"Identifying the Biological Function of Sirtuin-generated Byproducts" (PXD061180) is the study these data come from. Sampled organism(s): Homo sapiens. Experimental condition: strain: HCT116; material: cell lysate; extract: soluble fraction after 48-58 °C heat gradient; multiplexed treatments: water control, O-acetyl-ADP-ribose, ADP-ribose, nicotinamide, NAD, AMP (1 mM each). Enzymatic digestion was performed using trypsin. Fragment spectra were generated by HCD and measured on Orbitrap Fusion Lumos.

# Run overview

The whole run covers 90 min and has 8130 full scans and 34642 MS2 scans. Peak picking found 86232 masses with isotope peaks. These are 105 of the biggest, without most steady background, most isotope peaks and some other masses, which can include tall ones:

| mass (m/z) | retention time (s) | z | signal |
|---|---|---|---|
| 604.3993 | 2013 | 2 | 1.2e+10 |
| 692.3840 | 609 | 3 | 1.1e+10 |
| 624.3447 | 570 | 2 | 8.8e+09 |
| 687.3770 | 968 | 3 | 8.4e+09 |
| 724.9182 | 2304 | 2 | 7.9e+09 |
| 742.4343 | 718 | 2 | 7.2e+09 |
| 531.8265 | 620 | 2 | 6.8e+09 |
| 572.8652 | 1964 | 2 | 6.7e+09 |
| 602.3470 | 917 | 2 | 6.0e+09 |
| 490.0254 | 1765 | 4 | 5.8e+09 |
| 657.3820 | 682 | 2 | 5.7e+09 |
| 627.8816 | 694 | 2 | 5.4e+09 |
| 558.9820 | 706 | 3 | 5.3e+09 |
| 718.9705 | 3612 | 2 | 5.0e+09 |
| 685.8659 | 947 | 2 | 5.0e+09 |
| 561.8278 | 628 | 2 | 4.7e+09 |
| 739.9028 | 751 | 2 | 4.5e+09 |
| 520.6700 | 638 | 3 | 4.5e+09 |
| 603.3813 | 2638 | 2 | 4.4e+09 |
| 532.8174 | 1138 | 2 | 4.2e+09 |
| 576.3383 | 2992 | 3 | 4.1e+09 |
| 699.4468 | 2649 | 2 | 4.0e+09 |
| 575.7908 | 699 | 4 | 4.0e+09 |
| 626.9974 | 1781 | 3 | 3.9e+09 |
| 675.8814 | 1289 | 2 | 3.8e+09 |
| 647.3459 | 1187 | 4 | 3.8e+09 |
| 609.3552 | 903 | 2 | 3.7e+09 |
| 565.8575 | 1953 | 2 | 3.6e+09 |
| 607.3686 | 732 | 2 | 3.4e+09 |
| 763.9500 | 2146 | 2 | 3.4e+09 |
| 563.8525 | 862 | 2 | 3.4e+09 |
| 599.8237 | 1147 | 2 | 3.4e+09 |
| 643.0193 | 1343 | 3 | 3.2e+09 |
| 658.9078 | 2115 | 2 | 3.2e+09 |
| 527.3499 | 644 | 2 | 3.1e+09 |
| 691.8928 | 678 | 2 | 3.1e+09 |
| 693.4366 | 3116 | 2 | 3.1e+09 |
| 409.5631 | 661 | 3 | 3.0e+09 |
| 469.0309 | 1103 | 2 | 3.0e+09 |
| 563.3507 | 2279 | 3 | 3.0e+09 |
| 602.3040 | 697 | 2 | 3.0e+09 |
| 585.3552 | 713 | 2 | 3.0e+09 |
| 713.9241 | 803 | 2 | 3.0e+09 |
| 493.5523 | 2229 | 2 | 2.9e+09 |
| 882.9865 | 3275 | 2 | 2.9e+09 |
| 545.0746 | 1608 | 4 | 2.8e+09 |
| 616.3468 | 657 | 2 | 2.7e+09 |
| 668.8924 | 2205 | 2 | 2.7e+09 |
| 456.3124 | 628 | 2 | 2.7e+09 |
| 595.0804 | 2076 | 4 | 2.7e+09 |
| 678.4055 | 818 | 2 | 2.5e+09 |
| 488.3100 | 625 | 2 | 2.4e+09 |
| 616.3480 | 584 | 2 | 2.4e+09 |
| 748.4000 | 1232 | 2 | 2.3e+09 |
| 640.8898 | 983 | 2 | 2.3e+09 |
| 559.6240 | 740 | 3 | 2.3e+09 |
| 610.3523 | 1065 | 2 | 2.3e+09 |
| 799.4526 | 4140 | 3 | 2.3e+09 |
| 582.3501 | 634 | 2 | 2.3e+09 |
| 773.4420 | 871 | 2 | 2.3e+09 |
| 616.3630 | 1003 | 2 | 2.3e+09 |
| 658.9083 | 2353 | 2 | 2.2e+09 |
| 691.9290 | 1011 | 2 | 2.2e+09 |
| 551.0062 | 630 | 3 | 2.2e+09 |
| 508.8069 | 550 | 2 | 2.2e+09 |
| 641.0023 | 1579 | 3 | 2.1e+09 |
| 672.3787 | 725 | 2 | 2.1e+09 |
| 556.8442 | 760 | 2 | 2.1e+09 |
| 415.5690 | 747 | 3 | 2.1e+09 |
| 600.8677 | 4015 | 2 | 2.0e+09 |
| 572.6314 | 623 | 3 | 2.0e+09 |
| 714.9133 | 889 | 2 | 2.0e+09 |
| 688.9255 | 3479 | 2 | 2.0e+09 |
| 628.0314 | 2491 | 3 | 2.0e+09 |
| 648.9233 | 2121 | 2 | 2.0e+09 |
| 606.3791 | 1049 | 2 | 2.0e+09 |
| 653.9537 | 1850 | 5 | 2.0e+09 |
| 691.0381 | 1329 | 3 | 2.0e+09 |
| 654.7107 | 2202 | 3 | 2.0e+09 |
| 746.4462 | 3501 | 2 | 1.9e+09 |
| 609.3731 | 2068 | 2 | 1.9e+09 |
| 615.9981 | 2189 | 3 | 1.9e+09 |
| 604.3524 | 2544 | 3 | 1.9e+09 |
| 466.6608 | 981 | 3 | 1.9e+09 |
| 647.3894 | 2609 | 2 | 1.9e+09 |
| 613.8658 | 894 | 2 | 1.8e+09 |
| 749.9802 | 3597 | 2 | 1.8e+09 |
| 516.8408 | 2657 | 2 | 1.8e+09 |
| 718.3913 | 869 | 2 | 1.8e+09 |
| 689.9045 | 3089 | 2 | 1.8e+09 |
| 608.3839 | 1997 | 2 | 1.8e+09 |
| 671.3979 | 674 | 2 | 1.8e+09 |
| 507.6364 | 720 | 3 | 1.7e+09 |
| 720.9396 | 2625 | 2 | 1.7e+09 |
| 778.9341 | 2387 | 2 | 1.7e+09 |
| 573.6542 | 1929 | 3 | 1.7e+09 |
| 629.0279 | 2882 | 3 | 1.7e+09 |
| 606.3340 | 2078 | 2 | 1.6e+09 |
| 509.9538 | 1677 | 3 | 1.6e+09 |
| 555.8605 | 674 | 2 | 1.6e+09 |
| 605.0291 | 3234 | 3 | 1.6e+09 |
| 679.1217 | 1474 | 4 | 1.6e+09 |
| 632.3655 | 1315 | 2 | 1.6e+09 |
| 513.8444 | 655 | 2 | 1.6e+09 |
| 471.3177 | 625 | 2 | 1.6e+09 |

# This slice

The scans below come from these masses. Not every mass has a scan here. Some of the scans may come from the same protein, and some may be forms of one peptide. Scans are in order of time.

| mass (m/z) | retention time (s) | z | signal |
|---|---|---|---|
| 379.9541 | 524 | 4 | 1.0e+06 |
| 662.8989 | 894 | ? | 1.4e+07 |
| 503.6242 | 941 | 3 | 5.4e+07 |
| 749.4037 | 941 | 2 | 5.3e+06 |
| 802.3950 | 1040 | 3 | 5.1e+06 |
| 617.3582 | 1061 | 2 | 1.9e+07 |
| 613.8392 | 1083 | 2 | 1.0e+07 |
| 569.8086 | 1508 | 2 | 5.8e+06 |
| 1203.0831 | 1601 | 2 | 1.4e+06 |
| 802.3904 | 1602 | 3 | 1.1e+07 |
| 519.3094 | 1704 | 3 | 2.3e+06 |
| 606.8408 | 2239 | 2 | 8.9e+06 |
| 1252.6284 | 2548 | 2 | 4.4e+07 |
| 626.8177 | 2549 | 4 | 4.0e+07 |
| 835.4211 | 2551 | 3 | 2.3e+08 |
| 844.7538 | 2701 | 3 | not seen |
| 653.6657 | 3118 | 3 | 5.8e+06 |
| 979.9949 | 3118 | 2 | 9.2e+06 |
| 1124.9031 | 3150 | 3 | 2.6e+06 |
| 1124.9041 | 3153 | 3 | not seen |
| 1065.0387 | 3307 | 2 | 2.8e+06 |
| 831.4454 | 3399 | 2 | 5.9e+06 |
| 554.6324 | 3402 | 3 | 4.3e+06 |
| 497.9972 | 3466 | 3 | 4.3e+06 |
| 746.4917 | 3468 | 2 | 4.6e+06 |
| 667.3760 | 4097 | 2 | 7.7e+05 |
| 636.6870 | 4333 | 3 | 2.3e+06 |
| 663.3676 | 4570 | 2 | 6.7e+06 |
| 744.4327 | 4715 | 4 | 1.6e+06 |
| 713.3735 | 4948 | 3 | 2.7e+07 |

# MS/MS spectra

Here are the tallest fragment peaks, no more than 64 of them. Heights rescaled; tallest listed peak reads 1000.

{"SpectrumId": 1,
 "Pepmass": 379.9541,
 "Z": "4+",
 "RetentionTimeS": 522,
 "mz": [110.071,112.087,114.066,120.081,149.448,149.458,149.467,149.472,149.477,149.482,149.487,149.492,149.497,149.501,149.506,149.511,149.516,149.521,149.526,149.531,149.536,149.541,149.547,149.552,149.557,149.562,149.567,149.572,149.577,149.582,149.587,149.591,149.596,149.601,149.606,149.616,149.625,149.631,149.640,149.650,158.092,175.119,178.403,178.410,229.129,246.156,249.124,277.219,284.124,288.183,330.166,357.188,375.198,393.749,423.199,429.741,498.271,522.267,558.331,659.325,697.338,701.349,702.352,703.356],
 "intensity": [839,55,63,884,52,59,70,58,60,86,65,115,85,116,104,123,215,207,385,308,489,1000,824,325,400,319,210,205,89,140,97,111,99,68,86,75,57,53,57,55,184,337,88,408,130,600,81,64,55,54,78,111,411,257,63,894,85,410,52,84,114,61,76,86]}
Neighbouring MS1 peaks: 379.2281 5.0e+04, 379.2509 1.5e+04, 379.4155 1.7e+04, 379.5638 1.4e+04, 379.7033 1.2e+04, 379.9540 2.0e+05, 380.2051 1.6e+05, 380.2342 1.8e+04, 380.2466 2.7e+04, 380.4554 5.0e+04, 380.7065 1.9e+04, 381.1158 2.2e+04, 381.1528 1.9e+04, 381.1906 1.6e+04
Matched peaks: 175.119 (y1 +R), 246.156 (y2 +A), 375.198 (y3 +E), 522.267 (y4 +F), 659.325 (y5 +H), 330.166 (y5^2+), 423.199 (y7^2+ +AD), 288.183 (b2^2+ +[+304.2071]-NR), 429.741 (b5^2+ +PAD), 498.271 (b6^2+ +H), 158.092 (y1-17), 229.129 (y2-17), 357.188 (y3-18), 558.331 (b2-17), 284.124 (int PAD), 110.071 (Imm-H), 112.087 (Imm-R-17), 120.081 (Imm-F)
Match: [+304.2071]-NRPADHFEAR
Confidence in the match: 0.99

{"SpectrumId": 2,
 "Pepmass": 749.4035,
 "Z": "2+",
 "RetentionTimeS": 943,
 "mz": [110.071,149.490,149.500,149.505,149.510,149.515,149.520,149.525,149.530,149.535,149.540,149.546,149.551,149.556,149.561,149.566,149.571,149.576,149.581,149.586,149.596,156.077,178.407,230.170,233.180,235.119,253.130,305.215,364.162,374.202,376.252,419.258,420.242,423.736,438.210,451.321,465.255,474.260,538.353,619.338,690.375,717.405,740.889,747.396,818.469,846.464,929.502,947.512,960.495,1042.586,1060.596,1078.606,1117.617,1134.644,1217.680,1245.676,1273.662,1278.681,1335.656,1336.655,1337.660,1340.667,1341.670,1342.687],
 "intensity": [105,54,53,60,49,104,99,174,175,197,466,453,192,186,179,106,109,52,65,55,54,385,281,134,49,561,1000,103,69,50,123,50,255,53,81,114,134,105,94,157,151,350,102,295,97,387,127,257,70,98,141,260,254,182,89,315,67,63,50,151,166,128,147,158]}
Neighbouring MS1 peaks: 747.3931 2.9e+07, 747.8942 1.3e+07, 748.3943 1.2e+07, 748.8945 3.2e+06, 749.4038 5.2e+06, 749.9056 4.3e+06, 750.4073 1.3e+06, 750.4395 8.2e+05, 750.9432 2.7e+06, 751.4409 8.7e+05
Matched peaks: 156.077 (y1 +H), 253.130 (y2 +P), 438.210 (y4 +GQ), 376.252 (b1 +[+304.2071]-A), 619.338 (b4 +GGE), 690.375 (b5 +A), 747.396 (b6 +G), 846.464 (b7 +V), 947.512 (b8 +T), 1060.596 (b9 +L), 1117.617 (b10 +G), 1245.676 (b11 +Q), 235.119 (y2-18), 364.162 (y3-17), 929.502 (b8-18), 1042.586 (b9-18), 818.469 (a7), 1217.680 (a11), 740.889 (parent-17^2+), 110.071 (Imm-H), 305.215 (tag ion)
Match: [+304.2071]-AGGEAGVTLGQPH
Confidence in the match: 0.99

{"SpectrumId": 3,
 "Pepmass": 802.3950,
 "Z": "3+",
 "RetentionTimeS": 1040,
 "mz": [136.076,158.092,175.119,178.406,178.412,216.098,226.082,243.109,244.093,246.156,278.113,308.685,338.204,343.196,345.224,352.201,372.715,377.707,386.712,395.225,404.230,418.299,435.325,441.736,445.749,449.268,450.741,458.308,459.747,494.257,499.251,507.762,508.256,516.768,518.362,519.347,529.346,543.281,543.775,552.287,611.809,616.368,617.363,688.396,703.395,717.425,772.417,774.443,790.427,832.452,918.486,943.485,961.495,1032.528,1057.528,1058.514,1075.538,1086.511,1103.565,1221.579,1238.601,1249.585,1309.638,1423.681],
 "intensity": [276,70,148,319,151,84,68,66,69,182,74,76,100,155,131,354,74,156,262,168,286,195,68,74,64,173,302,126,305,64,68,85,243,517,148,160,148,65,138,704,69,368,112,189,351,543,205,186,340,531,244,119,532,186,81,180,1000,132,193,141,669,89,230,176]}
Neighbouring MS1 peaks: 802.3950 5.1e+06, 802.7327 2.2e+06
Matched peaks: 175.119 (y1 +R), 246.156 (y2 +A), 345.224 (y3 +V), 458.308 (y4 +L), 529.346 (y5 +A), 717.425 (y7 +TS), 832.452 (y8 +D), 961.495 (y9 +E), 1075.538 (y10 +N), 1238.601 (y11 +Y), 1309.638 (y12 +A), 1423.681 (y13 +N), 418.299 (b1 +[+304.2071]-I), 158.092 (y1-17), 943.485 (y9-18), 1057.528 (y10-18), 1058.514 (y10-17), 1221.579 (y11-17), 703.395 (b4-64), 790.427 (b5-64), 918.486 (b6-64), 1032.528 (b7-64), 1103.565 (b8-64), 216.098 (int SQ), 226.082 (int NE-18), 243.109 (int QN), 244.093 (int NE), 278.113 (int YN), 136.076 (Imm-Y)
Match: [+304.2071]-IM[+15.9949]DSSQNAYNEDTSALVAR
Confidence in the match: 0.99

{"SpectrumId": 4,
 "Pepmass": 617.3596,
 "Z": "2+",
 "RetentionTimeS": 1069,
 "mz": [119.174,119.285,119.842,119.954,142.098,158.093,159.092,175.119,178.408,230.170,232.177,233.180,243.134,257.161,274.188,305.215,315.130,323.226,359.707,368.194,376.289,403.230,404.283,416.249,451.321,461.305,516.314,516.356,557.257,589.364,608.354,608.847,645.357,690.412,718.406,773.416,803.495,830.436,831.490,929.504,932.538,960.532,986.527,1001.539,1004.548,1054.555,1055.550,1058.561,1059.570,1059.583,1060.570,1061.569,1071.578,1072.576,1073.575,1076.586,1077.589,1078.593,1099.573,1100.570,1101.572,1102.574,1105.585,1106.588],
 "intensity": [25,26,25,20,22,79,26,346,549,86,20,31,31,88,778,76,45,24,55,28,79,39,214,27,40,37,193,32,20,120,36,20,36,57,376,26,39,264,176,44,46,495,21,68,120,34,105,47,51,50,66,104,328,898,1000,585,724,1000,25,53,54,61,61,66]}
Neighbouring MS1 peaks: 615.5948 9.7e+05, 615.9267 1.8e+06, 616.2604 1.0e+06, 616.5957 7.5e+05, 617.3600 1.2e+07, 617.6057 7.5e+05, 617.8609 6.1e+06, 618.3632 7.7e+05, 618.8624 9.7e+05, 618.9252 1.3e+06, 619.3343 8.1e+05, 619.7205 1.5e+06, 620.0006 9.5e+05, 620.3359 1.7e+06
Matched peaks: 175.119 (y1 +R), 274.188 (y2 +V), 403.230 (y3 +E), 516.314 (y4 +I), 645.357 (y5 +E), 773.416 (y6 +Q), 830.436 (y7 +G), 404.283 (b1 +[+304.2071]-V), 461.305 (b2 +G), 589.364 (b3 +Q), 718.406 (b4 +E), 831.490 (b5 +I), 960.532 (b6 +E), 158.093 (y1-17), 257.161 (y2-17), 376.289 (a1), 690.412 (a4), 803.495 (a5), 932.538 (a6), 608.354 (parent-18^2+), 608.847 (parent-17^2+), 315.130 (int GQE), 305.215 (tag ion)
Match: [+304.2071]-VGQEIEVR
Confidence in the match: 0.99

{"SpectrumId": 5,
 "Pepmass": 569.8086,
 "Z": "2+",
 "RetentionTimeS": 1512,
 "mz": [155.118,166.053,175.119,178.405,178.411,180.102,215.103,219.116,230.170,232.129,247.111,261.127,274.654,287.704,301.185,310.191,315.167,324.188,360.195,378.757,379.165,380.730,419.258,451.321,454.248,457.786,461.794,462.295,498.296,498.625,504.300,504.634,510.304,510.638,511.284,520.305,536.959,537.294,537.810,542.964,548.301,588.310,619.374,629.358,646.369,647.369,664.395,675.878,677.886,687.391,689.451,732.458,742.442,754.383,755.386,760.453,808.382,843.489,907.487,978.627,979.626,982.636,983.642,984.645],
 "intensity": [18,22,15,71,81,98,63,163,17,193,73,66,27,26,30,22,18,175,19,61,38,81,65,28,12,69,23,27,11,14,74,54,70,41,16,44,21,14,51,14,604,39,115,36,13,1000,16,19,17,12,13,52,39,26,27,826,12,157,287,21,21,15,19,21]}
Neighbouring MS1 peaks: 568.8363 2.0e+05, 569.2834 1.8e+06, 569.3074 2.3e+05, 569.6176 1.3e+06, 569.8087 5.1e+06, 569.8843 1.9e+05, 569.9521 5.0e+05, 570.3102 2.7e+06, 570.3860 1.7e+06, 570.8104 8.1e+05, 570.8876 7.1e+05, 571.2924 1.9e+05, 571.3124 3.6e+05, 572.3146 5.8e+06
Matched peaks: 232.129 (y2 +VN), 379.165 (y3 +M[+15.9949]), 419.258 (b1 +[+304.2071]-N), 548.301 (b2 +E), 647.369 (b3 +V), 760.453 (b4 +L), 907.487 (b5 +M[+15.9949]), 215.103 (y2-17), 315.167 (y3-64), 629.358 (b3-18), 742.442 (b4-18), 843.489 (b5-64), 520.305 (a2), 619.374 (a3), 732.458 (a4), 537.810 (parent-64^2+), 219.116 (int M[+15.9949]V-28), 247.111 (int M[+15.9949]V), 261.127 (int LM[+15.9949]), 360.195 (int VLM[+15.9949])
Match: [+304.2071]-NEVLM[+15.9949]VN
Confidence in the match: 0.98

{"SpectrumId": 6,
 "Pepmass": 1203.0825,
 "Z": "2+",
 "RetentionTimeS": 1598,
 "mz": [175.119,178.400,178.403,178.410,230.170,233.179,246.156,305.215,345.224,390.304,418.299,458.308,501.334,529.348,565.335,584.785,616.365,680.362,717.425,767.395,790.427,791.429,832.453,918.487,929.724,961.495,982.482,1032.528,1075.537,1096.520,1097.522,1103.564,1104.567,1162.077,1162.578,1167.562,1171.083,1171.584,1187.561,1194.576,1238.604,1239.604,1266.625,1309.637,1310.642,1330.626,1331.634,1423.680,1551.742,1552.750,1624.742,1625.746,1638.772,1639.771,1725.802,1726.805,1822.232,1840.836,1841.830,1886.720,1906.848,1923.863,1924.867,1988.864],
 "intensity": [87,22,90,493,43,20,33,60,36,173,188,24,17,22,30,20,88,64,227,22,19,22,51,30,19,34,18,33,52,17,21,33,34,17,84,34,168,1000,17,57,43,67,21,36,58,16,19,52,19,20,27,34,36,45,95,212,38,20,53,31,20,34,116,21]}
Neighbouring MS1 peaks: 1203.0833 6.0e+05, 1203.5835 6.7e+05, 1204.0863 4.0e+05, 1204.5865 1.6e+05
The same neutral mass as scan 3, at another charge, but 9 min later. Shared peaks include scan 3's y5, y7, y8, y9, y10, y11, y12 and y13.
Matched peaks: 175.119 (y1 +R), 246.156 (y2 +A), 345.224 (y3 +V), 458.308 (y4 +L), 529.348 (y5 +A), 717.425 (y7 +TS), 832.453 (y8 +D), 961.495 (y9 +E), 1075.537 (y10 +N), 1238.604 (y11 +Y), 1309.637 (y12 +A), 1423.680 (y13 +N), 1551.742 (y14 +Q), 1638.772 (y15 +S), 1725.802 (y16 +S), 1840.836 (y17 +D), 418.299 (b1 +[+304.2071]-I), 565.335 (b2 +M[+15.9949]), 680.362 (b3 +D), 767.395 (b4 +S), 982.482 (b6 +SQ), 1096.520 (b7 +N), 1167.562 (b8 +A), 1330.626 (b9 +Y), 1923.863 (y18-64), 501.334 (b2-64), 616.365 (b3-64), 790.427 (b5-64), 918.487 (b6-64), 1032.528 (b7-64), 1103.564 (b8-64), 1266.625 (b9-64), 1624.742 (b12-64), 390.304 (a1), 1171.083 (parent-64^2+), 1194.576 (parent-17^2+), 305.215 (tag ion), 1097.522 (b7 isotope), 1104.567 (b8-64 isotope), 1310.642 (y12 isotope), 1331.634 (b9 isotope), 1552.750 (y14 isotope), 1625.746 (b12-64 isotope), 1639.771 (y15 isotope)
Match: [+304.2071]-IM[+15.9949]DSSQNAYNEDTSALVAR
Confidence in the match: 0.99

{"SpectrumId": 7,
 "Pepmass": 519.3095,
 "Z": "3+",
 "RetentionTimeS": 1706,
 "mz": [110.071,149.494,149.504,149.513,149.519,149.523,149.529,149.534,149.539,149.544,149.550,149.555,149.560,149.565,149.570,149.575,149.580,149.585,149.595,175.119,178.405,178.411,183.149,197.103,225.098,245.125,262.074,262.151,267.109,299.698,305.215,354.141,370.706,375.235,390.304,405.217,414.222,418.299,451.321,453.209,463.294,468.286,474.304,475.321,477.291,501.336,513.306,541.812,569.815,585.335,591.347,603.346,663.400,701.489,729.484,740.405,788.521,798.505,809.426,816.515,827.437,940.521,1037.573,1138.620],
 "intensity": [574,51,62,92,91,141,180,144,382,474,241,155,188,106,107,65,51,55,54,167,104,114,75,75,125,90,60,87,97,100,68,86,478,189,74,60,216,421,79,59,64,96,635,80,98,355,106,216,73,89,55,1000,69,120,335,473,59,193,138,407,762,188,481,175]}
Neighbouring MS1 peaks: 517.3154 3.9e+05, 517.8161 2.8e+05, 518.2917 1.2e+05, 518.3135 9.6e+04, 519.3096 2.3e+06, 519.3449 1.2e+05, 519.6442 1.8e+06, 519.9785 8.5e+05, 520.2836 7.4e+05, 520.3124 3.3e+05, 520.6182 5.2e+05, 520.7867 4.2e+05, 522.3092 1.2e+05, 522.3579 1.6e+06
Matched peaks: 175.119 (y1 +R), 262.151 (y2 +S), 375.235 (y3 +I), 474.304 (y4 +V), 603.346 (y5 +E), 740.405 (y6 +H), 370.706 (y6^2+), 827.437 (y7 +S), 414.222 (y7^2+), 940.521 (y8 +L), 1037.573 (y9 +P), 1138.620 (y10 +T), 569.815 (y10^2+), 418.299 (b1 +[+304.2071]-L), 729.484 (b4 +TPL), 816.515 (b5 +S), 477.291 (b6^2+ +H), 541.812 (b7^2+ +E), 591.347 (b8^2+ +V), 245.125 (y2-17), 585.335 (y5-18), 809.426 (y7-18), 405.217 (y7-18^2+), 501.336 (b2-18), 798.505 (b5-18), 468.286 (b6-18^2+), 390.304 (a1), 701.489 (a4), 788.521 (a5), 513.306 (parent-18^3+), 197.103 (int SH-28), 225.098 (int SH), 267.109 (int HE), 354.141 (int SHE), 453.209 (int SHEV), 110.071 (Imm-H), 305.215 (tag ion)
Match: [+304.2071]-LTPLSHEVISR
Confidence in the match: 0.99

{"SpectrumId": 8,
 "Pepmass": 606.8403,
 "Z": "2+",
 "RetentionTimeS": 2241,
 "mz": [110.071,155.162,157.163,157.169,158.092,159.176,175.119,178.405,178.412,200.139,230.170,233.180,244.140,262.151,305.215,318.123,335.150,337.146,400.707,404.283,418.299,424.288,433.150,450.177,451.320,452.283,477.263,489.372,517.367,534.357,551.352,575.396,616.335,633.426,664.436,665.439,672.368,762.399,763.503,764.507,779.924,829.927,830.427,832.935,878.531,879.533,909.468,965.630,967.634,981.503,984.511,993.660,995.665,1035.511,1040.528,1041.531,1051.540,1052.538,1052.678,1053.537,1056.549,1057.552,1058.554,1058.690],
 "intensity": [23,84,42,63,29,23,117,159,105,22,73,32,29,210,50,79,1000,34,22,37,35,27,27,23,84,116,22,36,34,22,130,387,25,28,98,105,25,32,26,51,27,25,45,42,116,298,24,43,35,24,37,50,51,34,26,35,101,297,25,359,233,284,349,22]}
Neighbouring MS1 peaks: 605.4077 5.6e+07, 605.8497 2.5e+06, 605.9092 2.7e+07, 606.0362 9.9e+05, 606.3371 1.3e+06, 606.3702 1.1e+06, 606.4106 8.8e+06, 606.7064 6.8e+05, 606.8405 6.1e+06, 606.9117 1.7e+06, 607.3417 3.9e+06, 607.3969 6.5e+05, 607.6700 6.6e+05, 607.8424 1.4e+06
Matched peaks: 175.119 (y1 +R), 335.150 (y2 +C[+57.0215]), 450.177 (y3 +D), 452.283 (b1 +[+304.2071]-F), 551.352 (b2 +V), 664.436 (b3 +I), 763.503 (b4 +V), 878.531 (b5 +D), 158.092 (y1-17), 318.123 (y2-17), 433.150 (y3-17), 424.288 (a1), 305.215 (tag ion)
Match: [+304.2071]-FVIVDC[+57.0215]R
Confidence in the match: 0.99

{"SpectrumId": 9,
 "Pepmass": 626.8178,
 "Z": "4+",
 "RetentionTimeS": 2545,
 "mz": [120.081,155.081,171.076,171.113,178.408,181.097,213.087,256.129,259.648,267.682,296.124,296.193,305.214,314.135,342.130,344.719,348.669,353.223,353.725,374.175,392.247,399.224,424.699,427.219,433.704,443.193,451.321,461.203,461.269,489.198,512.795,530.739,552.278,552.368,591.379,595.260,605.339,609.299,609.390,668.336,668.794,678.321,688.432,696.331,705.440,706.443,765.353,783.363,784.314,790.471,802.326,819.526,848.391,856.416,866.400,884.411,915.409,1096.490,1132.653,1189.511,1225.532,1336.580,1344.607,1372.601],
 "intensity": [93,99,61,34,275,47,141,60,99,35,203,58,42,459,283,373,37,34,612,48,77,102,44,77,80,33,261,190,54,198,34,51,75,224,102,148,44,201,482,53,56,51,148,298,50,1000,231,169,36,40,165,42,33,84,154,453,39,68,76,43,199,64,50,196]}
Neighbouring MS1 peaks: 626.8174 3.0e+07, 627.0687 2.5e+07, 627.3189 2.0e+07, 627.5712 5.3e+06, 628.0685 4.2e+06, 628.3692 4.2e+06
Matched peaks: 451.321 (y1 +K[+304.2071]), 552.368 (y2 +T), 609.390 (y3 +G), 706.443 (y4 +P), 353.725 (y4^2+), 819.526 (y5 +I), 1132.653 (y8 +PTD), 392.247 (b1 +[+304.2071]-S), 552.278 (b2 +C[+57.0215]), 609.299 (b3 +G), 696.331 (b4 +S), 783.363 (b5 +S), 884.411 (b6 +T), 1096.490 (b8 +PD), 1225.532 (b9 +E), 1372.601 (b10 +F), 267.682 (y2-18^2+), 591.379 (y3-18), 296.193 (y3-18^2+), 688.432 (y4-18), 344.719 (y4-18^2+), 678.321 (b4-18), 765.353 (b5-18), 866.400 (b6-18), 668.336 (a4), 856.416 (a6), 1344.607 (a10), 155.081 (int PG), 213.087 (int PD), 256.129 (int PGT), 296.124 (int TPD-18), 314.135 (int TPD), 342.130 (int PDE), 427.219 (int PTDI), 461.203 (int FPTD), 489.198 (int PDEF), 120.081 (Imm-F), 305.214 (tag ion)
Match: [+304.2071]-SC[+57.0215]GSSTPDEFPTDIPGTK[+304.2071]
Confidence in the match: 0.99

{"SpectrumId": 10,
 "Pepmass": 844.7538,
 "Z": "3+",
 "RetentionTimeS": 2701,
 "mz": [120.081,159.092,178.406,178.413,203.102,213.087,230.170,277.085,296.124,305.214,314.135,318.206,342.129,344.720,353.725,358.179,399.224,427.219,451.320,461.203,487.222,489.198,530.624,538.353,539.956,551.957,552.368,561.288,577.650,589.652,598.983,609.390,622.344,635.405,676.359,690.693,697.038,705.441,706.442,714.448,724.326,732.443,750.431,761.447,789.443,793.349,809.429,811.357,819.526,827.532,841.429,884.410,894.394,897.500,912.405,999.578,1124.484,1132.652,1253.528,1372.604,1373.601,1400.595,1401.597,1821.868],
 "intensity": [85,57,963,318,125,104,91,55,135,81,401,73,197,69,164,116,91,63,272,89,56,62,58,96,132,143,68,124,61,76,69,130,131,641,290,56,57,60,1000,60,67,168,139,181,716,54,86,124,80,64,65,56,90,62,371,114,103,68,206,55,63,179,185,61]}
Matched peaks: 451.320 (y1 +K[+304.2071]), 552.368 (y2 +T), 609.390 (y3 +G), 706.442 (y4 +P), 353.725 (y4^2+), 819.526 (y5 +I), 1132.652 (y8 +PTD), 724.326 (b4), 811.357 (b5 +S), 912.405 (b6 +T), 1124.484 (b8 +PD), 1253.528 (b9 +E), 1400.595 (b10 +F), 344.720 (y4-18^2+), 793.349 (b5-18), 894.394 (b6-18), 884.410 (a6), 1372.604 (a10), 296.124 (int TPD-18), 314.135 (int TPD), 342.129 (int PDE), 427.219 (int PTDI), 461.203 (int FPTD), 489.198 (int PDEF), 120.081 (Imm-F), 305.214 (tag ion), 1373.601 (a10 isotope), 1401.597 (b10 isotope)
Match: [+304.2071]-SC[+57.0215]GS[+27.9949]STPDEFPTDIPGTK[+304.2071]
Confidence in the match: 0.45
Other contenders: [+304.2071]-S[+27.9949]C[+57.0215]GSSTPDEFPTDIPGTK[+304.2071] (confidence 0.45)

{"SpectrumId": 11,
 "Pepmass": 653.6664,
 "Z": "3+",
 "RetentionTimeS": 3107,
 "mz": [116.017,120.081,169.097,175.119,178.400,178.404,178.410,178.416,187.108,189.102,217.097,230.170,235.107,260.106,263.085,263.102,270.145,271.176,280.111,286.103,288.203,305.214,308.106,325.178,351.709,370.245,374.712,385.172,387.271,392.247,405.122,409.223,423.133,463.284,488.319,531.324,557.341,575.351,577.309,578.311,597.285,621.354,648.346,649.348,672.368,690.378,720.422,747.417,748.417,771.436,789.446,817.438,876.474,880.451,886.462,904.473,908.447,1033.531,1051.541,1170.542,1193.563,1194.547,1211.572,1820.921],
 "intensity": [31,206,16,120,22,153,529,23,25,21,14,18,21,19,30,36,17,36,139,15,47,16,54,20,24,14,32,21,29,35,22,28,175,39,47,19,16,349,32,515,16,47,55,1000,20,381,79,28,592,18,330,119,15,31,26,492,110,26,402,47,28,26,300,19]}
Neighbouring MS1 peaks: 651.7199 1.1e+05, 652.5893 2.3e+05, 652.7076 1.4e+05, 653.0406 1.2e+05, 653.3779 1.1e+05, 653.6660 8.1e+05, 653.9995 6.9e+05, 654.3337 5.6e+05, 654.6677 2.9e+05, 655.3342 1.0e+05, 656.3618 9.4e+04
Matched peaks: 175.119 (y1 +R), 288.203 (y2 +I), 387.271 (y3 +V), 488.319 (y4 +T), 575.351 (y5 +S), 690.378 (y6 +D), 789.446 (y7 +V), 904.473 (y8 +D), 1051.541 (y9 +F), 1211.572 (y10 +C[+57.0215]), 392.247 (b1 +[+304.2071]-S), 463.284 (b2 +A), 578.311 (b3 +D), 649.348 (b4 +A), 748.417 (b5 +V), 908.447 (b6 +C[+57.0215]), 1170.542 (b8 +FD), 271.176 (y2-17), 370.245 (y3-17), 557.341 (y5-18), 672.368 (y6-18), 771.436 (y7-18), 886.462 (y8-18), 1033.531 (y9-18), 1193.563 (y10-18), 1194.547 (y10-17), 597.285 (y10-18^2+), 621.354 (a4), 720.422 (a5), 880.451 (a6), 235.107 (int FD-28), 260.106 (int VC[+57.0215]), 263.102 (int FD), 280.111 (int C[+57.0215]F-28), 308.106 (int C[+57.0215]F), 423.133 (int C[+57.0215]FD), 120.081 (Imm-F), 305.214 (tag ion)
Match: [+304.2071]-SADAVC[+57.0215]FDVDSTVIR
Confidence in the match: 0.99

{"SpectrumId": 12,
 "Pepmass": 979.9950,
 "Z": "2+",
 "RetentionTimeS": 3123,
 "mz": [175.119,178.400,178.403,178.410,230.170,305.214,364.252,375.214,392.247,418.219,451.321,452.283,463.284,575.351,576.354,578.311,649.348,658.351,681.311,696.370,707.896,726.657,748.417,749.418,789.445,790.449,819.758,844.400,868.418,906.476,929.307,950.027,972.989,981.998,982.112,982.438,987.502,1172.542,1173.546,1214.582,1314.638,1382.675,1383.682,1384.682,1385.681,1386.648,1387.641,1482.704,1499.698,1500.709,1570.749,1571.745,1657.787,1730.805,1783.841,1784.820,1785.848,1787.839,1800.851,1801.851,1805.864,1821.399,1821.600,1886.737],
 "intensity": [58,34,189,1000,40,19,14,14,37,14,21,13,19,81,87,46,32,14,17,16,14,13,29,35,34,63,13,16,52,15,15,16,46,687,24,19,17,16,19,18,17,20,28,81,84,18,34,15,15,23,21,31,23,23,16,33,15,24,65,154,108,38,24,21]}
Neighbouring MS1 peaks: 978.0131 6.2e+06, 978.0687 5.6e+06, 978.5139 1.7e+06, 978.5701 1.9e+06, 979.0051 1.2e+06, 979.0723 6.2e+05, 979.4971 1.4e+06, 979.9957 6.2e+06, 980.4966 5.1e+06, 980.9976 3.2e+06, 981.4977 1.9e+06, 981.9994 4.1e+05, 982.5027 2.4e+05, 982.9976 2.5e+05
The same neutral mass as scan 11, at another charge and at about the same time. The peaks in common include scan 11's b1, b2, b3, b4, b5, y1, y5 and y7.
Matched peaks: 175.119 (y1 +R), 575.351 (y5), 789.445 (y7 +VD), 392.247 (b1 +[+304.2071]-S), 463.284 (b2 +A), 578.311 (b3 +D), 649.348 (b4 +A), 748.417 (b5 +V), 364.252 (a1), 305.214 (tag ion)
Match: [+304.2071]-SADAVC[+57.0215]FDVDSTVIR
Confidence in the match: 0.90

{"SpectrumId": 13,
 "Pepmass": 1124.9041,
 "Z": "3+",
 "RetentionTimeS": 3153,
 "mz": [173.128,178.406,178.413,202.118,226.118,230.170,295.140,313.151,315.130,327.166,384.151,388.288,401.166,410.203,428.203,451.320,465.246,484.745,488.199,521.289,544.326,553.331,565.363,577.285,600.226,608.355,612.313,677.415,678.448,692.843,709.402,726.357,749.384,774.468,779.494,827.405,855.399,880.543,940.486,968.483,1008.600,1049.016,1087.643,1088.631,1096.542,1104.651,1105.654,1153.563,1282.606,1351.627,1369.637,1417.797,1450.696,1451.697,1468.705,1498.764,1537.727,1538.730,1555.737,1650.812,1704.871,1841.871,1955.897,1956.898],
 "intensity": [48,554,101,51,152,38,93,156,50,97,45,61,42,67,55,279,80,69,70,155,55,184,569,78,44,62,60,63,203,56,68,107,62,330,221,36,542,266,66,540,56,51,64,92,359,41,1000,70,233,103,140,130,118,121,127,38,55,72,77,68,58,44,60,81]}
Matched peaks: 451.320 (y1 +K[+304.2071]), 565.363 (y2 +N), 678.448 (y3 +I), 779.494 (y4 +T), 880.543 (y5 +T), 1008.600 (y6 +Q), 1105.654 (y7 +P), 553.331 (y7^2+), 1417.797 (y10 +PSQ), 709.402 (y10^2+), 1704.871 (y13 +GDD), 465.246 (b1 +[+304.2071]-C[+57.0215]), 612.313 (b2 +F), 726.357 (b3 +N), 855.399 (b4 +E), 968.483 (b5 +I), 1096.542 (b6 +Q), 1153.563 (b7 +G), 1282.606 (b8 +E), 1369.637 (b9 +S), 1468.705 (b10 +V), 1555.737 (b11 +S), 1955.897 (b15), 1087.643 (y7-18), 1088.631 (y7-17), 544.326 (y7-18^2+), 608.355 (y8-18^2+), 1351.627 (b9-18), 1450.696 (b10-18), 1537.727 (b11-18), 1650.812 (b12-18), 827.405 (a4), 940.486 (a5), 226.118 (int QP), 295.140 (int PSQ-18), 313.151 (int PSQ), 315.130 (int QGE), 327.166 (int PQT), 401.166 (int LGDD), 410.203 (int PSQP), 1451.697 (b10-18 isotope), 1538.730 (b11-18 isotope), 1956.898 (b15 isotope)
Match: [+304.2071]-C[+57.0215]FNEIQGESVSLGDDPSQPQTTINK[+304.2071]
Confidence in the match: 0.99

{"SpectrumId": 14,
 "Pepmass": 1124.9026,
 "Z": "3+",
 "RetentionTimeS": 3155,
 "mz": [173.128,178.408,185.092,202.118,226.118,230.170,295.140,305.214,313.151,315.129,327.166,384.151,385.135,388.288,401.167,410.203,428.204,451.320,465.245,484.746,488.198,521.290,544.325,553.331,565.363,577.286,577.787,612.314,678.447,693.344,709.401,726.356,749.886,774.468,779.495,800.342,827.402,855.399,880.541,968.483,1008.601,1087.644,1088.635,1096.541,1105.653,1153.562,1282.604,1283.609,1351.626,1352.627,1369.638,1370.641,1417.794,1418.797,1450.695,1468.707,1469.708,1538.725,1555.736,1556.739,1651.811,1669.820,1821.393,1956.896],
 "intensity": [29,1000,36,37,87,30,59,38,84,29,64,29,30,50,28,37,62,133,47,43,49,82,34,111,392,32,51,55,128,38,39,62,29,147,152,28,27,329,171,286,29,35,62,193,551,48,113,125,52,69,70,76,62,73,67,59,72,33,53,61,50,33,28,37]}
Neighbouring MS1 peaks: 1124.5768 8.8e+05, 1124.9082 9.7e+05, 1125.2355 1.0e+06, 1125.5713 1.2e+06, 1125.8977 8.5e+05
Same precursor as scan 13 and at about the same time. The peaks in common include that scan's y3, y4, y5, y6, y7, y7^2+, y10 and y10^2+.
Matched peaks: 451.320 (y1 +K[+304.2071]), 565.363 (y2 +N), 678.447 (y3 +I), 779.495 (y4 +T), 880.541 (y5 +T), 1008.601 (y6 +Q), 1105.653 (y7 +P), 553.331 (y7^2+), 1417.794 (y10 +PSQ), 709.401 (y10^2+), 465.245 (b1 +[+304.2071]-C[+57.0215]), 612.314 (b2 +F), 726.356 (b3 +N), 855.399 (b4 +E), 968.483 (b5 +I), 1096.541 (b6 +Q), 1153.562 (b7 +G), 1282.604 (b8 +E), 1369.638 (b9 +S), 1468.707 (b10 +V), 1555.736 (b11 +S), 1087.644 (y7-18), 1088.635 (y7-17), 544.325 (y7-18^2+), 1351.626 (b9-18), 1450.695 (b10-18), 1538.725 (b11-17), 827.402 (a4), 185.092 (int PS), 226.118 (int QP), 295.140 (int PSQ-18), 313.151 (int PSQ), 315.129 (int QGE), 327.166 (int PQT), 385.135 (int GDDP), 401.167 (int LGDD), 410.203 (int PSQP), 305.214 (tag ion), 1283.609 (b8 isotope), 1352.627 (b9-18 isotope), 1370.641 (b9 isotope), 1418.797 (y10 isotope), 1469.708 (b10 isotope), 1556.739 (b11 isotope)
Match: [+304.2071]-C[+57.0215]FNEIQGESVSLGDDPSQPQTTINK[+304.2071]
Confidence in the match: 0.99

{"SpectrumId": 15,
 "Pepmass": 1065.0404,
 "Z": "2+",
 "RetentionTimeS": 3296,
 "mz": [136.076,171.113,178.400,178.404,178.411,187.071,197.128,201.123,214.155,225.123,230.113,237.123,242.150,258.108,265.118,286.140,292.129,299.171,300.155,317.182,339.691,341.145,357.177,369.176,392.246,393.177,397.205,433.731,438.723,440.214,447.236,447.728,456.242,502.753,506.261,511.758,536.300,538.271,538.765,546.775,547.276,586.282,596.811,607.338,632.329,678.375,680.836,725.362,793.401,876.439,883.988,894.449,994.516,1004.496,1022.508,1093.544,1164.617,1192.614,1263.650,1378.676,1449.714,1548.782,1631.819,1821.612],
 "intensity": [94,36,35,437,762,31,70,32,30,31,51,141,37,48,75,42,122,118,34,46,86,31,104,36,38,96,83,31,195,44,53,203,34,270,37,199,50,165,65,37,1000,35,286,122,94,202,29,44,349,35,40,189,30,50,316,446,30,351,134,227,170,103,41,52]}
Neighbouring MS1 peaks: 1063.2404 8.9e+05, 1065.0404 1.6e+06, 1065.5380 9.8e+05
Matched peaks: 317.182 (y3 +QLG), 392.246 (b1 +[+304.2071]-S), 536.300 (b3 +GS), 607.338 (b4 +A), 678.375 (b5 +A), 793.401 (b6 +D), 894.449 (b7 +T), 1022.508 (b8 +Q), 1093.544 (b9 +A), 1192.614 (b10 +V), 1263.650 (b11 +A), 1378.676 (b12 +D), 1449.714 (b13 +A), 1548.782 (b14 +V), 171.113 (y2-18), 299.171 (y3-18), 300.155 (y3-17), 876.439 (b7-18), 1004.496 (b8-18), 1631.819 (b15-18), 994.516 (a8), 1164.617 (a10), 230.113 (int SAA), 242.150 (int AVA), 258.108 (int AAD), 286.140 (int VAD), 357.177 (int AVAD), 393.177 (int TYQ), 506.261 (int TYQL), 136.076 (Imm-Y)
Match: [+304.2071]-SGSAADTQAVADAVTYQLG
Confidence in the match: 0.99

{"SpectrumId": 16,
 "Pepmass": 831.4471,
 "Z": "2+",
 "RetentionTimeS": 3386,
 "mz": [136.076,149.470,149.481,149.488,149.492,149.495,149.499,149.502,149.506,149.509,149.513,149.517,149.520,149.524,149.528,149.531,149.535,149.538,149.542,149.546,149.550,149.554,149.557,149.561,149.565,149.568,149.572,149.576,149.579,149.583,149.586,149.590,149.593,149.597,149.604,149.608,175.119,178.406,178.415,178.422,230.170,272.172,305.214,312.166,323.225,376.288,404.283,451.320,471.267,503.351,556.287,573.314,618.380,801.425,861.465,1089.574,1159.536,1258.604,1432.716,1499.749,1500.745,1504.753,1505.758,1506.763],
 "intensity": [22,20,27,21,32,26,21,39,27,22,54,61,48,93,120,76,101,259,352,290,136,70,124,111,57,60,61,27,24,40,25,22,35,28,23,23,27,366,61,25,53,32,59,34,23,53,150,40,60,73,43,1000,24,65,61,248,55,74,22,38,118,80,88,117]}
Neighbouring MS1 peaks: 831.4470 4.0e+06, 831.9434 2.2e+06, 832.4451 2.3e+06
Matched peaks: 175.119 (y1 +R), 272.172 (y2 +P), 573.314 (y5 +PFG), 801.425 (y7 +LD), 1159.536 (y11), 1258.604 (y12 +V), 404.283 (b1 +[+304.2071]-V), 503.351 (b2 +V), 861.465 (b6), 1089.574 (b8 +LD), 312.166 (y3-17), 556.287 (y5-17), 376.288 (a1), 305.214 (tag ion)
Match: [+304.2071]-VVGGEDLDPFGPR
Confidence in the match: 0.99

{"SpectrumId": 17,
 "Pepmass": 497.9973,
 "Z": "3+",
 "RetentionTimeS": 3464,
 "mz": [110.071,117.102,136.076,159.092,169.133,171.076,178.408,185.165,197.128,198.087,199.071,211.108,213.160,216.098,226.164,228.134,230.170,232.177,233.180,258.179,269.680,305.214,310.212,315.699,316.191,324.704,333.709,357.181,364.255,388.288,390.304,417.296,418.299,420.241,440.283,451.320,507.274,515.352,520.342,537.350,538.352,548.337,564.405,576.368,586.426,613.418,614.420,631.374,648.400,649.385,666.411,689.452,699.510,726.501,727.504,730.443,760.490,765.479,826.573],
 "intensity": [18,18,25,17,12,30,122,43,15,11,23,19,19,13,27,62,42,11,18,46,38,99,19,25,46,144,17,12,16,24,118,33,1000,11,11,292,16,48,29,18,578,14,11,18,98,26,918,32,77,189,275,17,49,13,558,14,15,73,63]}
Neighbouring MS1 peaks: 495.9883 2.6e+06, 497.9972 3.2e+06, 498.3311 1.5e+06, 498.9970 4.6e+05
Matched peaks: 451.320 (y1 +K[+304.2071]), 226.164 (y1^2+), 538.352 (y2 +S), 269.680 (y2^2+), 666.411 (y3 +Q), 333.709 (y3^2+), 765.479 (y4 +V), 418.299 (b1 +[+304.2071]-I), 515.352 (b2 +P), 614.420 (b3 +V), 727.504 (b4 +L), 826.573 (b5 +V), 520.342 (y2-18), 648.400 (y3-18), 649.385 (y3-17), 324.704 (y3-18^2+), 390.304 (a1), 586.426 (a3), 699.510 (a4), 169.133 (int PV-28), 185.165 (int VL-28), 197.128 (int PV), 198.087 (int QS-18), 213.160 (int VL), 216.098 (int QS), 228.134 (int VQ), 310.212 (int PVL), 305.214 (tag ion)
Match: [+304.2071]-IPVLVQSK[+304.2071]
Confidence in the match: 0.99

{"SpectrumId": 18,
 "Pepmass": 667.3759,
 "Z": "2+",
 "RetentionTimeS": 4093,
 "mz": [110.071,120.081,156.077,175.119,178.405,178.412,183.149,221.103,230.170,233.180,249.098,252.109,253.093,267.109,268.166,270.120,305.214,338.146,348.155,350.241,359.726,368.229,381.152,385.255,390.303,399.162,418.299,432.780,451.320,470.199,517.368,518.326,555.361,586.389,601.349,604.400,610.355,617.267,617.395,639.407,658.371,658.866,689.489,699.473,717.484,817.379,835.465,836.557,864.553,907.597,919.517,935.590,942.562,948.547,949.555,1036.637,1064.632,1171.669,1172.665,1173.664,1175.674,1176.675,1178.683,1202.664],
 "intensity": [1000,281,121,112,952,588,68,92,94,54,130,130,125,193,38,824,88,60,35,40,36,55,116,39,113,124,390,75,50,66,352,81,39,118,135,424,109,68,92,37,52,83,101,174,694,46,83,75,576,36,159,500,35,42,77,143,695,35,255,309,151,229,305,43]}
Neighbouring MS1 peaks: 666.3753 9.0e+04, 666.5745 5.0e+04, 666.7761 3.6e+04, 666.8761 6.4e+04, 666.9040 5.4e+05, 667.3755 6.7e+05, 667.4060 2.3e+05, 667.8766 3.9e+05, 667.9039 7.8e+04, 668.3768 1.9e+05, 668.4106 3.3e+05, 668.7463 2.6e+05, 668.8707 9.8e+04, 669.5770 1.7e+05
Matched peaks: 270.120 (y2 +HN), 399.162 (y3 +E), 470.199 (y4 +A), 617.267 (y5 +F), 817.379 (y7 +SL), 418.299 (b1 +[+304.2071]-I), 517.368 (b2 +V), 604.400 (b3 +S), 717.484 (b4 +L), 864.553 (b5 +F), 935.590 (b6 +A), 1064.632 (b7 +E), 601.349 (b8^2+ +H), 252.109 (y2-18), 253.093 (y2-17), 381.152 (y3-18), 586.389 (b3-18), 699.473 (b4-18), 390.303 (a1), 689.489 (a4), 836.557 (a5), 907.597 (a6), 1036.637 (a7), 658.371 (parent-18^2+), 658.866 (parent-17^2+), 249.098 (int EH-18), 267.109 (int EH), 338.146 (int AEH), 348.155 (int FAE), 110.071 (Imm-H), 120.081 (Imm-F), 305.214 (tag ion)
Match: [+304.2071]-IVSLFAEHN
Confidence in the match: 0.99

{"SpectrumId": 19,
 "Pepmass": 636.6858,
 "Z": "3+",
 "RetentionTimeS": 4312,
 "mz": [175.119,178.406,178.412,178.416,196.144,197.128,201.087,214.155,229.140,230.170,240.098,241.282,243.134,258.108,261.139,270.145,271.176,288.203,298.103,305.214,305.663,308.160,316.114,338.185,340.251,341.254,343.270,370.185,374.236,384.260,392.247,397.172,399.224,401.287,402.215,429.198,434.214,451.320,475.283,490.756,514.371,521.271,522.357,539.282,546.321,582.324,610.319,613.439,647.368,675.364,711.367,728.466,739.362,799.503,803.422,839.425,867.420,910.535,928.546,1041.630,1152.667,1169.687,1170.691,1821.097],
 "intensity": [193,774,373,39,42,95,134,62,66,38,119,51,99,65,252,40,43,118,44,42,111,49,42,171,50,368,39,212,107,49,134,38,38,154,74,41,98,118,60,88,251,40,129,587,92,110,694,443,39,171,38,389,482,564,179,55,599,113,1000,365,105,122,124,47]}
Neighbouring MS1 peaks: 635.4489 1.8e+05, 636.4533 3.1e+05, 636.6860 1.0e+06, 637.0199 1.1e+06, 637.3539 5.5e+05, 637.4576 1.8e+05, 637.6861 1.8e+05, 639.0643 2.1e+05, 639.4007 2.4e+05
Matched peaks: 175.119 (y1 +R), 288.203 (y2 +L), 401.287 (y3 +L), 514.371 (y4 +I), 613.439 (y5 +V), 728.466 (y6 +D), 799.503 (y7 +A), 928.546 (y8 +E), 1041.630 (y9 +I), 1169.687 (y10 +Q), 392.247 (b1 +[+304.2071]-S), 539.282 (b2 +M[+15.9949]), 610.319 (b3 +A), 739.362 (b4 +E), 867.420 (b5 +Q), 271.176 (y2-17), 384.260 (y3-17), 910.535 (y8-18), 1152.667 (y10-17), 475.283 (b2-64), 521.271 (b2-18), 546.321 (b3-64), 675.364 (b4-64), 803.422 (b5-64), 582.324 (a3), 711.367 (a4), 839.425 (a5), 201.087 (int AE), 240.098 (int EQ-18), 243.134 (int IE), 258.108 (int EQ), 298.103 (int EAD-18), 316.114 (int EAD), 399.224 (int ADVI), 429.198 (int IEAD), 305.214 (tag ion), 1170.691 (y10 isotope)
Match: [+304.2071]-SM[+15.9949]AEQIEADVILLR
Confidence in the match: 0.99

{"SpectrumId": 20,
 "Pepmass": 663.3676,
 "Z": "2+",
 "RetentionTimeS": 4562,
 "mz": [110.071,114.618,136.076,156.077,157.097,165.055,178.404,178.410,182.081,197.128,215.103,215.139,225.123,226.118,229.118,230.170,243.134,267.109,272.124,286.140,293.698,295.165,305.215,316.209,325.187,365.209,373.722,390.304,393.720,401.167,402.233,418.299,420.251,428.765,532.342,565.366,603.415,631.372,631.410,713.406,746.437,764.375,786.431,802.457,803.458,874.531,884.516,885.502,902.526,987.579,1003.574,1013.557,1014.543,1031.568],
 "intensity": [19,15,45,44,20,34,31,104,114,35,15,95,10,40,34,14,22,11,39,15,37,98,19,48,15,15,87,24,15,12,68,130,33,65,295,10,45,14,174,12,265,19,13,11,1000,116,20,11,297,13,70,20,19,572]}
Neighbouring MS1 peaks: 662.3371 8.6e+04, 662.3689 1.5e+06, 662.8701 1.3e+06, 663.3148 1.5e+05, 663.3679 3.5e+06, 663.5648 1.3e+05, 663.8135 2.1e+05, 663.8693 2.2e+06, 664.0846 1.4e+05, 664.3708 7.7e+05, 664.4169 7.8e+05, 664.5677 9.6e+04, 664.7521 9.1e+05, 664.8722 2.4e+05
Matched peaks: 182.081 (y1 +Y), 295.165 (y2 +I), 418.299 (b1 +[+304.2071]-L), 532.342 (b2 +N), 631.410 (b3 +V), 746.437 (b4 +D), 803.458 (b5 +G), 902.526 (b6 +V), 1031.568 (b7 +E), 786.431 (b5-17), 884.516 (b6-18), 885.502 (b6-17), 1013.557 (b7-18), 1014.543 (b7-17), 390.304 (a1), 603.415 (a3), 874.531 (a6), 1003.574 (a7), 157.097 (int GV), 215.103 (int VD), 215.139 (int EI-28), 225.123 (int EI-18), 229.118 (int VE), 243.134 (int EI), 272.124 (int VDG), 286.140 (int GVE), 401.167 (int DGVE), 136.076 (Imm-Y), 305.215 (tag ion)
Match: [+304.2071]-LNVDGVEIY
Confidence in the match: 0.99

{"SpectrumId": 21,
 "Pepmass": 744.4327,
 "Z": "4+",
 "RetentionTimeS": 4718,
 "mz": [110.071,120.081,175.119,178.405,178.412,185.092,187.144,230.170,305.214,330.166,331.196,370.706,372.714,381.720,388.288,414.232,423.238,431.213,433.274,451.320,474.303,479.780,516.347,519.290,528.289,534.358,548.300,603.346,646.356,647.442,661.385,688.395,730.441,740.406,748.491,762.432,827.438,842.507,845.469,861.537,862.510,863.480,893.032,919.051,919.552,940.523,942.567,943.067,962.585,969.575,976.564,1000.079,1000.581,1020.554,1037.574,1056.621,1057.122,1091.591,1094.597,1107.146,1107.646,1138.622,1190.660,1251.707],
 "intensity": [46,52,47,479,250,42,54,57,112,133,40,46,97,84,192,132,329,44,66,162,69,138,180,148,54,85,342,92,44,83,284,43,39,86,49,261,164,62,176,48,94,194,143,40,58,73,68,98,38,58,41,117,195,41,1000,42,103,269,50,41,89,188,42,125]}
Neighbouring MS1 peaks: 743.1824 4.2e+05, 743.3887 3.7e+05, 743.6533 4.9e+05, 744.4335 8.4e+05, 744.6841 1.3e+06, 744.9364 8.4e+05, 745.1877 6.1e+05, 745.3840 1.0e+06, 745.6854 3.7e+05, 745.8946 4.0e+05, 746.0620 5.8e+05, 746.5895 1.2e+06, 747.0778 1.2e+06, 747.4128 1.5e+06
Compared with scan 7, the neutral mass is about 1418.80 Da heavier. The peaks in common include that scan's y4, y5, y6, y6^2+, y7, y8, y9 and y10.
Matched peaks: 175.119 (y1 +R), 474.303 (y4 +VIS), 603.346 (y5 +E), 740.406 (y6 +H), 370.706 (y6^2+), 827.438 (y7 +S), 940.523 (y8 +L), 1037.574 (y9 +P), 519.290 (y9^2+), 1138.622 (y10 +T), 1251.707 (y11 +L), 842.507 (y12^2+ +K[+304.2071]), 893.032 (y13^2+ +T), 942.567 (y14^2+ +V), 1000.079 (y15^2+ +D), 1056.621 (y16^2+ +L), 1107.146 (y17^2+ +T), 433.274 (b1 +[+304.2071]-Q), 548.300 (b2 +D), 661.385 (b3 +L), 762.432 (b4 +T), 863.480 (b5 +T), 976.564 (b6 +L), 1091.591 (b7 +D), 1190.660 (b8 +V), 862.510 (b10^2+ +TK[+304.2071]), 919.051 (b11^2+ +L), 969.575 (b12^2+ +T), 1020.554 (y9-17), 845.469 (b5-18), 330.166 (int DLT), 431.213 (int DLTT), 516.347 (int TK[+304.2071]-18), 534.358 (int TK[+304.2071]), 647.442 (int TK[+304.2071]L), 748.491 (int TK[+304.2071]LT), 110.071 (Imm-H), 305.214 (tag ion), 919.552 (b11^2+ isotope), 943.067 (y14^2+ isotope), 1000.581 (y15^2+ isotope), 1057.122 (y16^2+ isotope), 1107.646 (y17^2+ isotope)
Match: [+304.2071]-QDLTTLDVTK[+304.2071]LTPLSHEVISR
Confidence in the match: 0.99

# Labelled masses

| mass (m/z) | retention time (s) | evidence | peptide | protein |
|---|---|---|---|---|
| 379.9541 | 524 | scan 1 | [+304.2071]-NRPADHFEAR | ADI1 |
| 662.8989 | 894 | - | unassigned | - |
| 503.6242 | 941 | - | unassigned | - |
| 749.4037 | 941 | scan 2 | [+304.2071]-AGGEAGVTLGQPH | EIF2S3 (or a close relative) |
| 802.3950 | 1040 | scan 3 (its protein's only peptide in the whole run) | [+304.2071]-IM[+15.9949]DSSQNAYNEDTSALVAR | GINS3 (rests on one peptide) |
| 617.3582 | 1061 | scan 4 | [+304.2071]-VGQEIEVR | EIF2S3 |
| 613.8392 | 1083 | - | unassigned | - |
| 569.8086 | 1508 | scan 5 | [+304.2071]-NEVLM[+15.9949]VN | EIF2S3 (or a close relative) |
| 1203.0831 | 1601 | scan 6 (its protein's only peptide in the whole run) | [+304.2071]-IM[+15.9949]DSSQNAYNEDTSALVAR | GINS3 (rests on one peptide) |
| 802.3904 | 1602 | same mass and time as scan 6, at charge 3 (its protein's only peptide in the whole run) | [+304.2071]-IM[+15.9949]DSSQNAYNEDTSALVAR | GINS3 (rests on one peptide) |
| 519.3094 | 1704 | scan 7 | [+304.2071]-LTPLSHEVISR | EIF2S3 (or a close relative) |
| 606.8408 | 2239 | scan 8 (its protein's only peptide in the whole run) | [+304.2071]-FVIVDC[+57.0215]R | CDC25B (rests on one peptide) |
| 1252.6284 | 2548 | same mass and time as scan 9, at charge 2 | [+304.2071]-SC[+57.0215]GSSTPDEFPTDIPGTK[+304.2071] | EIF2S3 |
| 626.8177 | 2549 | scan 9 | [+304.2071]-SC[+57.0215]GSSTPDEFPTDIPGTK[+304.2071] | EIF2S3 |
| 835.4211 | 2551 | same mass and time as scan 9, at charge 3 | [+304.2071]-SC[+57.0215]GSSTPDEFPTDIPGTK[+304.2071] | EIF2S3 |
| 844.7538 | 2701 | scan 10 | [+304.2071]-SC[+57.0215]GS[+27.9949]STPDEFPTDIPGTK[+304.2071] (site uncertain) | EIF2S3 |
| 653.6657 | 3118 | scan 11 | [+304.2071]-SADAVC[+57.0215]FDVDSTVIR | PSPH |
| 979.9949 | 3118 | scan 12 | [+304.2071]-SADAVC[+57.0215]FDVDSTVIR | PSPH |
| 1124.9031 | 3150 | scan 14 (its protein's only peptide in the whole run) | [+304.2071]-C[+57.0215]FNEIQGESVSLGDDPSQPQTTINK[+304.2071] | EP300 (rests on one peptide) |
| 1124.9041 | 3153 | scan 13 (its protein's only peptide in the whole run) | [+304.2071]-C[+57.0215]FNEIQGESVSLGDDPSQPQTTINK[+304.2071] | EP300 (rests on one peptide) |
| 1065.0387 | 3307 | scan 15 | [+304.2071]-SGSAADTQAVADAVTYQLG | PSMB6 |
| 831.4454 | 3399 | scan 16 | [+304.2071]-VVGGEDLDPFGPR | PSMF1 |
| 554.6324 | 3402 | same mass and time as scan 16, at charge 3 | [+304.2071]-VVGGEDLDPFGPR | PSMF1 |
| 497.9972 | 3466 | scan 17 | [+304.2071]-IPVLVQSK[+304.2071] | GTPBP1 |
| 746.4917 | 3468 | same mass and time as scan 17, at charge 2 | [+304.2071]-IPVLVQSK[+304.2071] | GTPBP1 |
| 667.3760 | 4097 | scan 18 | [+304.2071]-IVSLFAEHN | EIF2S3 (or a close relative) |
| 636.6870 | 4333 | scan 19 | [+304.2071]-SM[+15.9949]AEQIEADVILLR | GTPBP1 |
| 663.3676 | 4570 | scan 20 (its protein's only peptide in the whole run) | [+304.2071]-LNVDGVEIY | PIP4K2A (rests on one peptide) |
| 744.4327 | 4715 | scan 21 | [+304.2071]-QDLTTLDVTK[+304.2071]LTPLSHEVISR | EIF2S3 (or a close relative) |
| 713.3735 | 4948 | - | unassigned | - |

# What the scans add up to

- Scans 2, 4, 5, 7, 9, 10, 18 and 21: 7 peptides of Eukaryotic translation initiation factor 2 subunit 3 (EIF2S3, P41091). These scans cover residues 2-14, 18-38, 104-121, 290-297, 318-326 and 401-407 of its 472 residues. 5 of the peptides could also come from a close relative.
- Scans 17 and 19: 2 peptides of GTP-binding protein 1 (GTPBP1, O00178). These scans cover residues 122-135 and 337-344 of its 669 residues.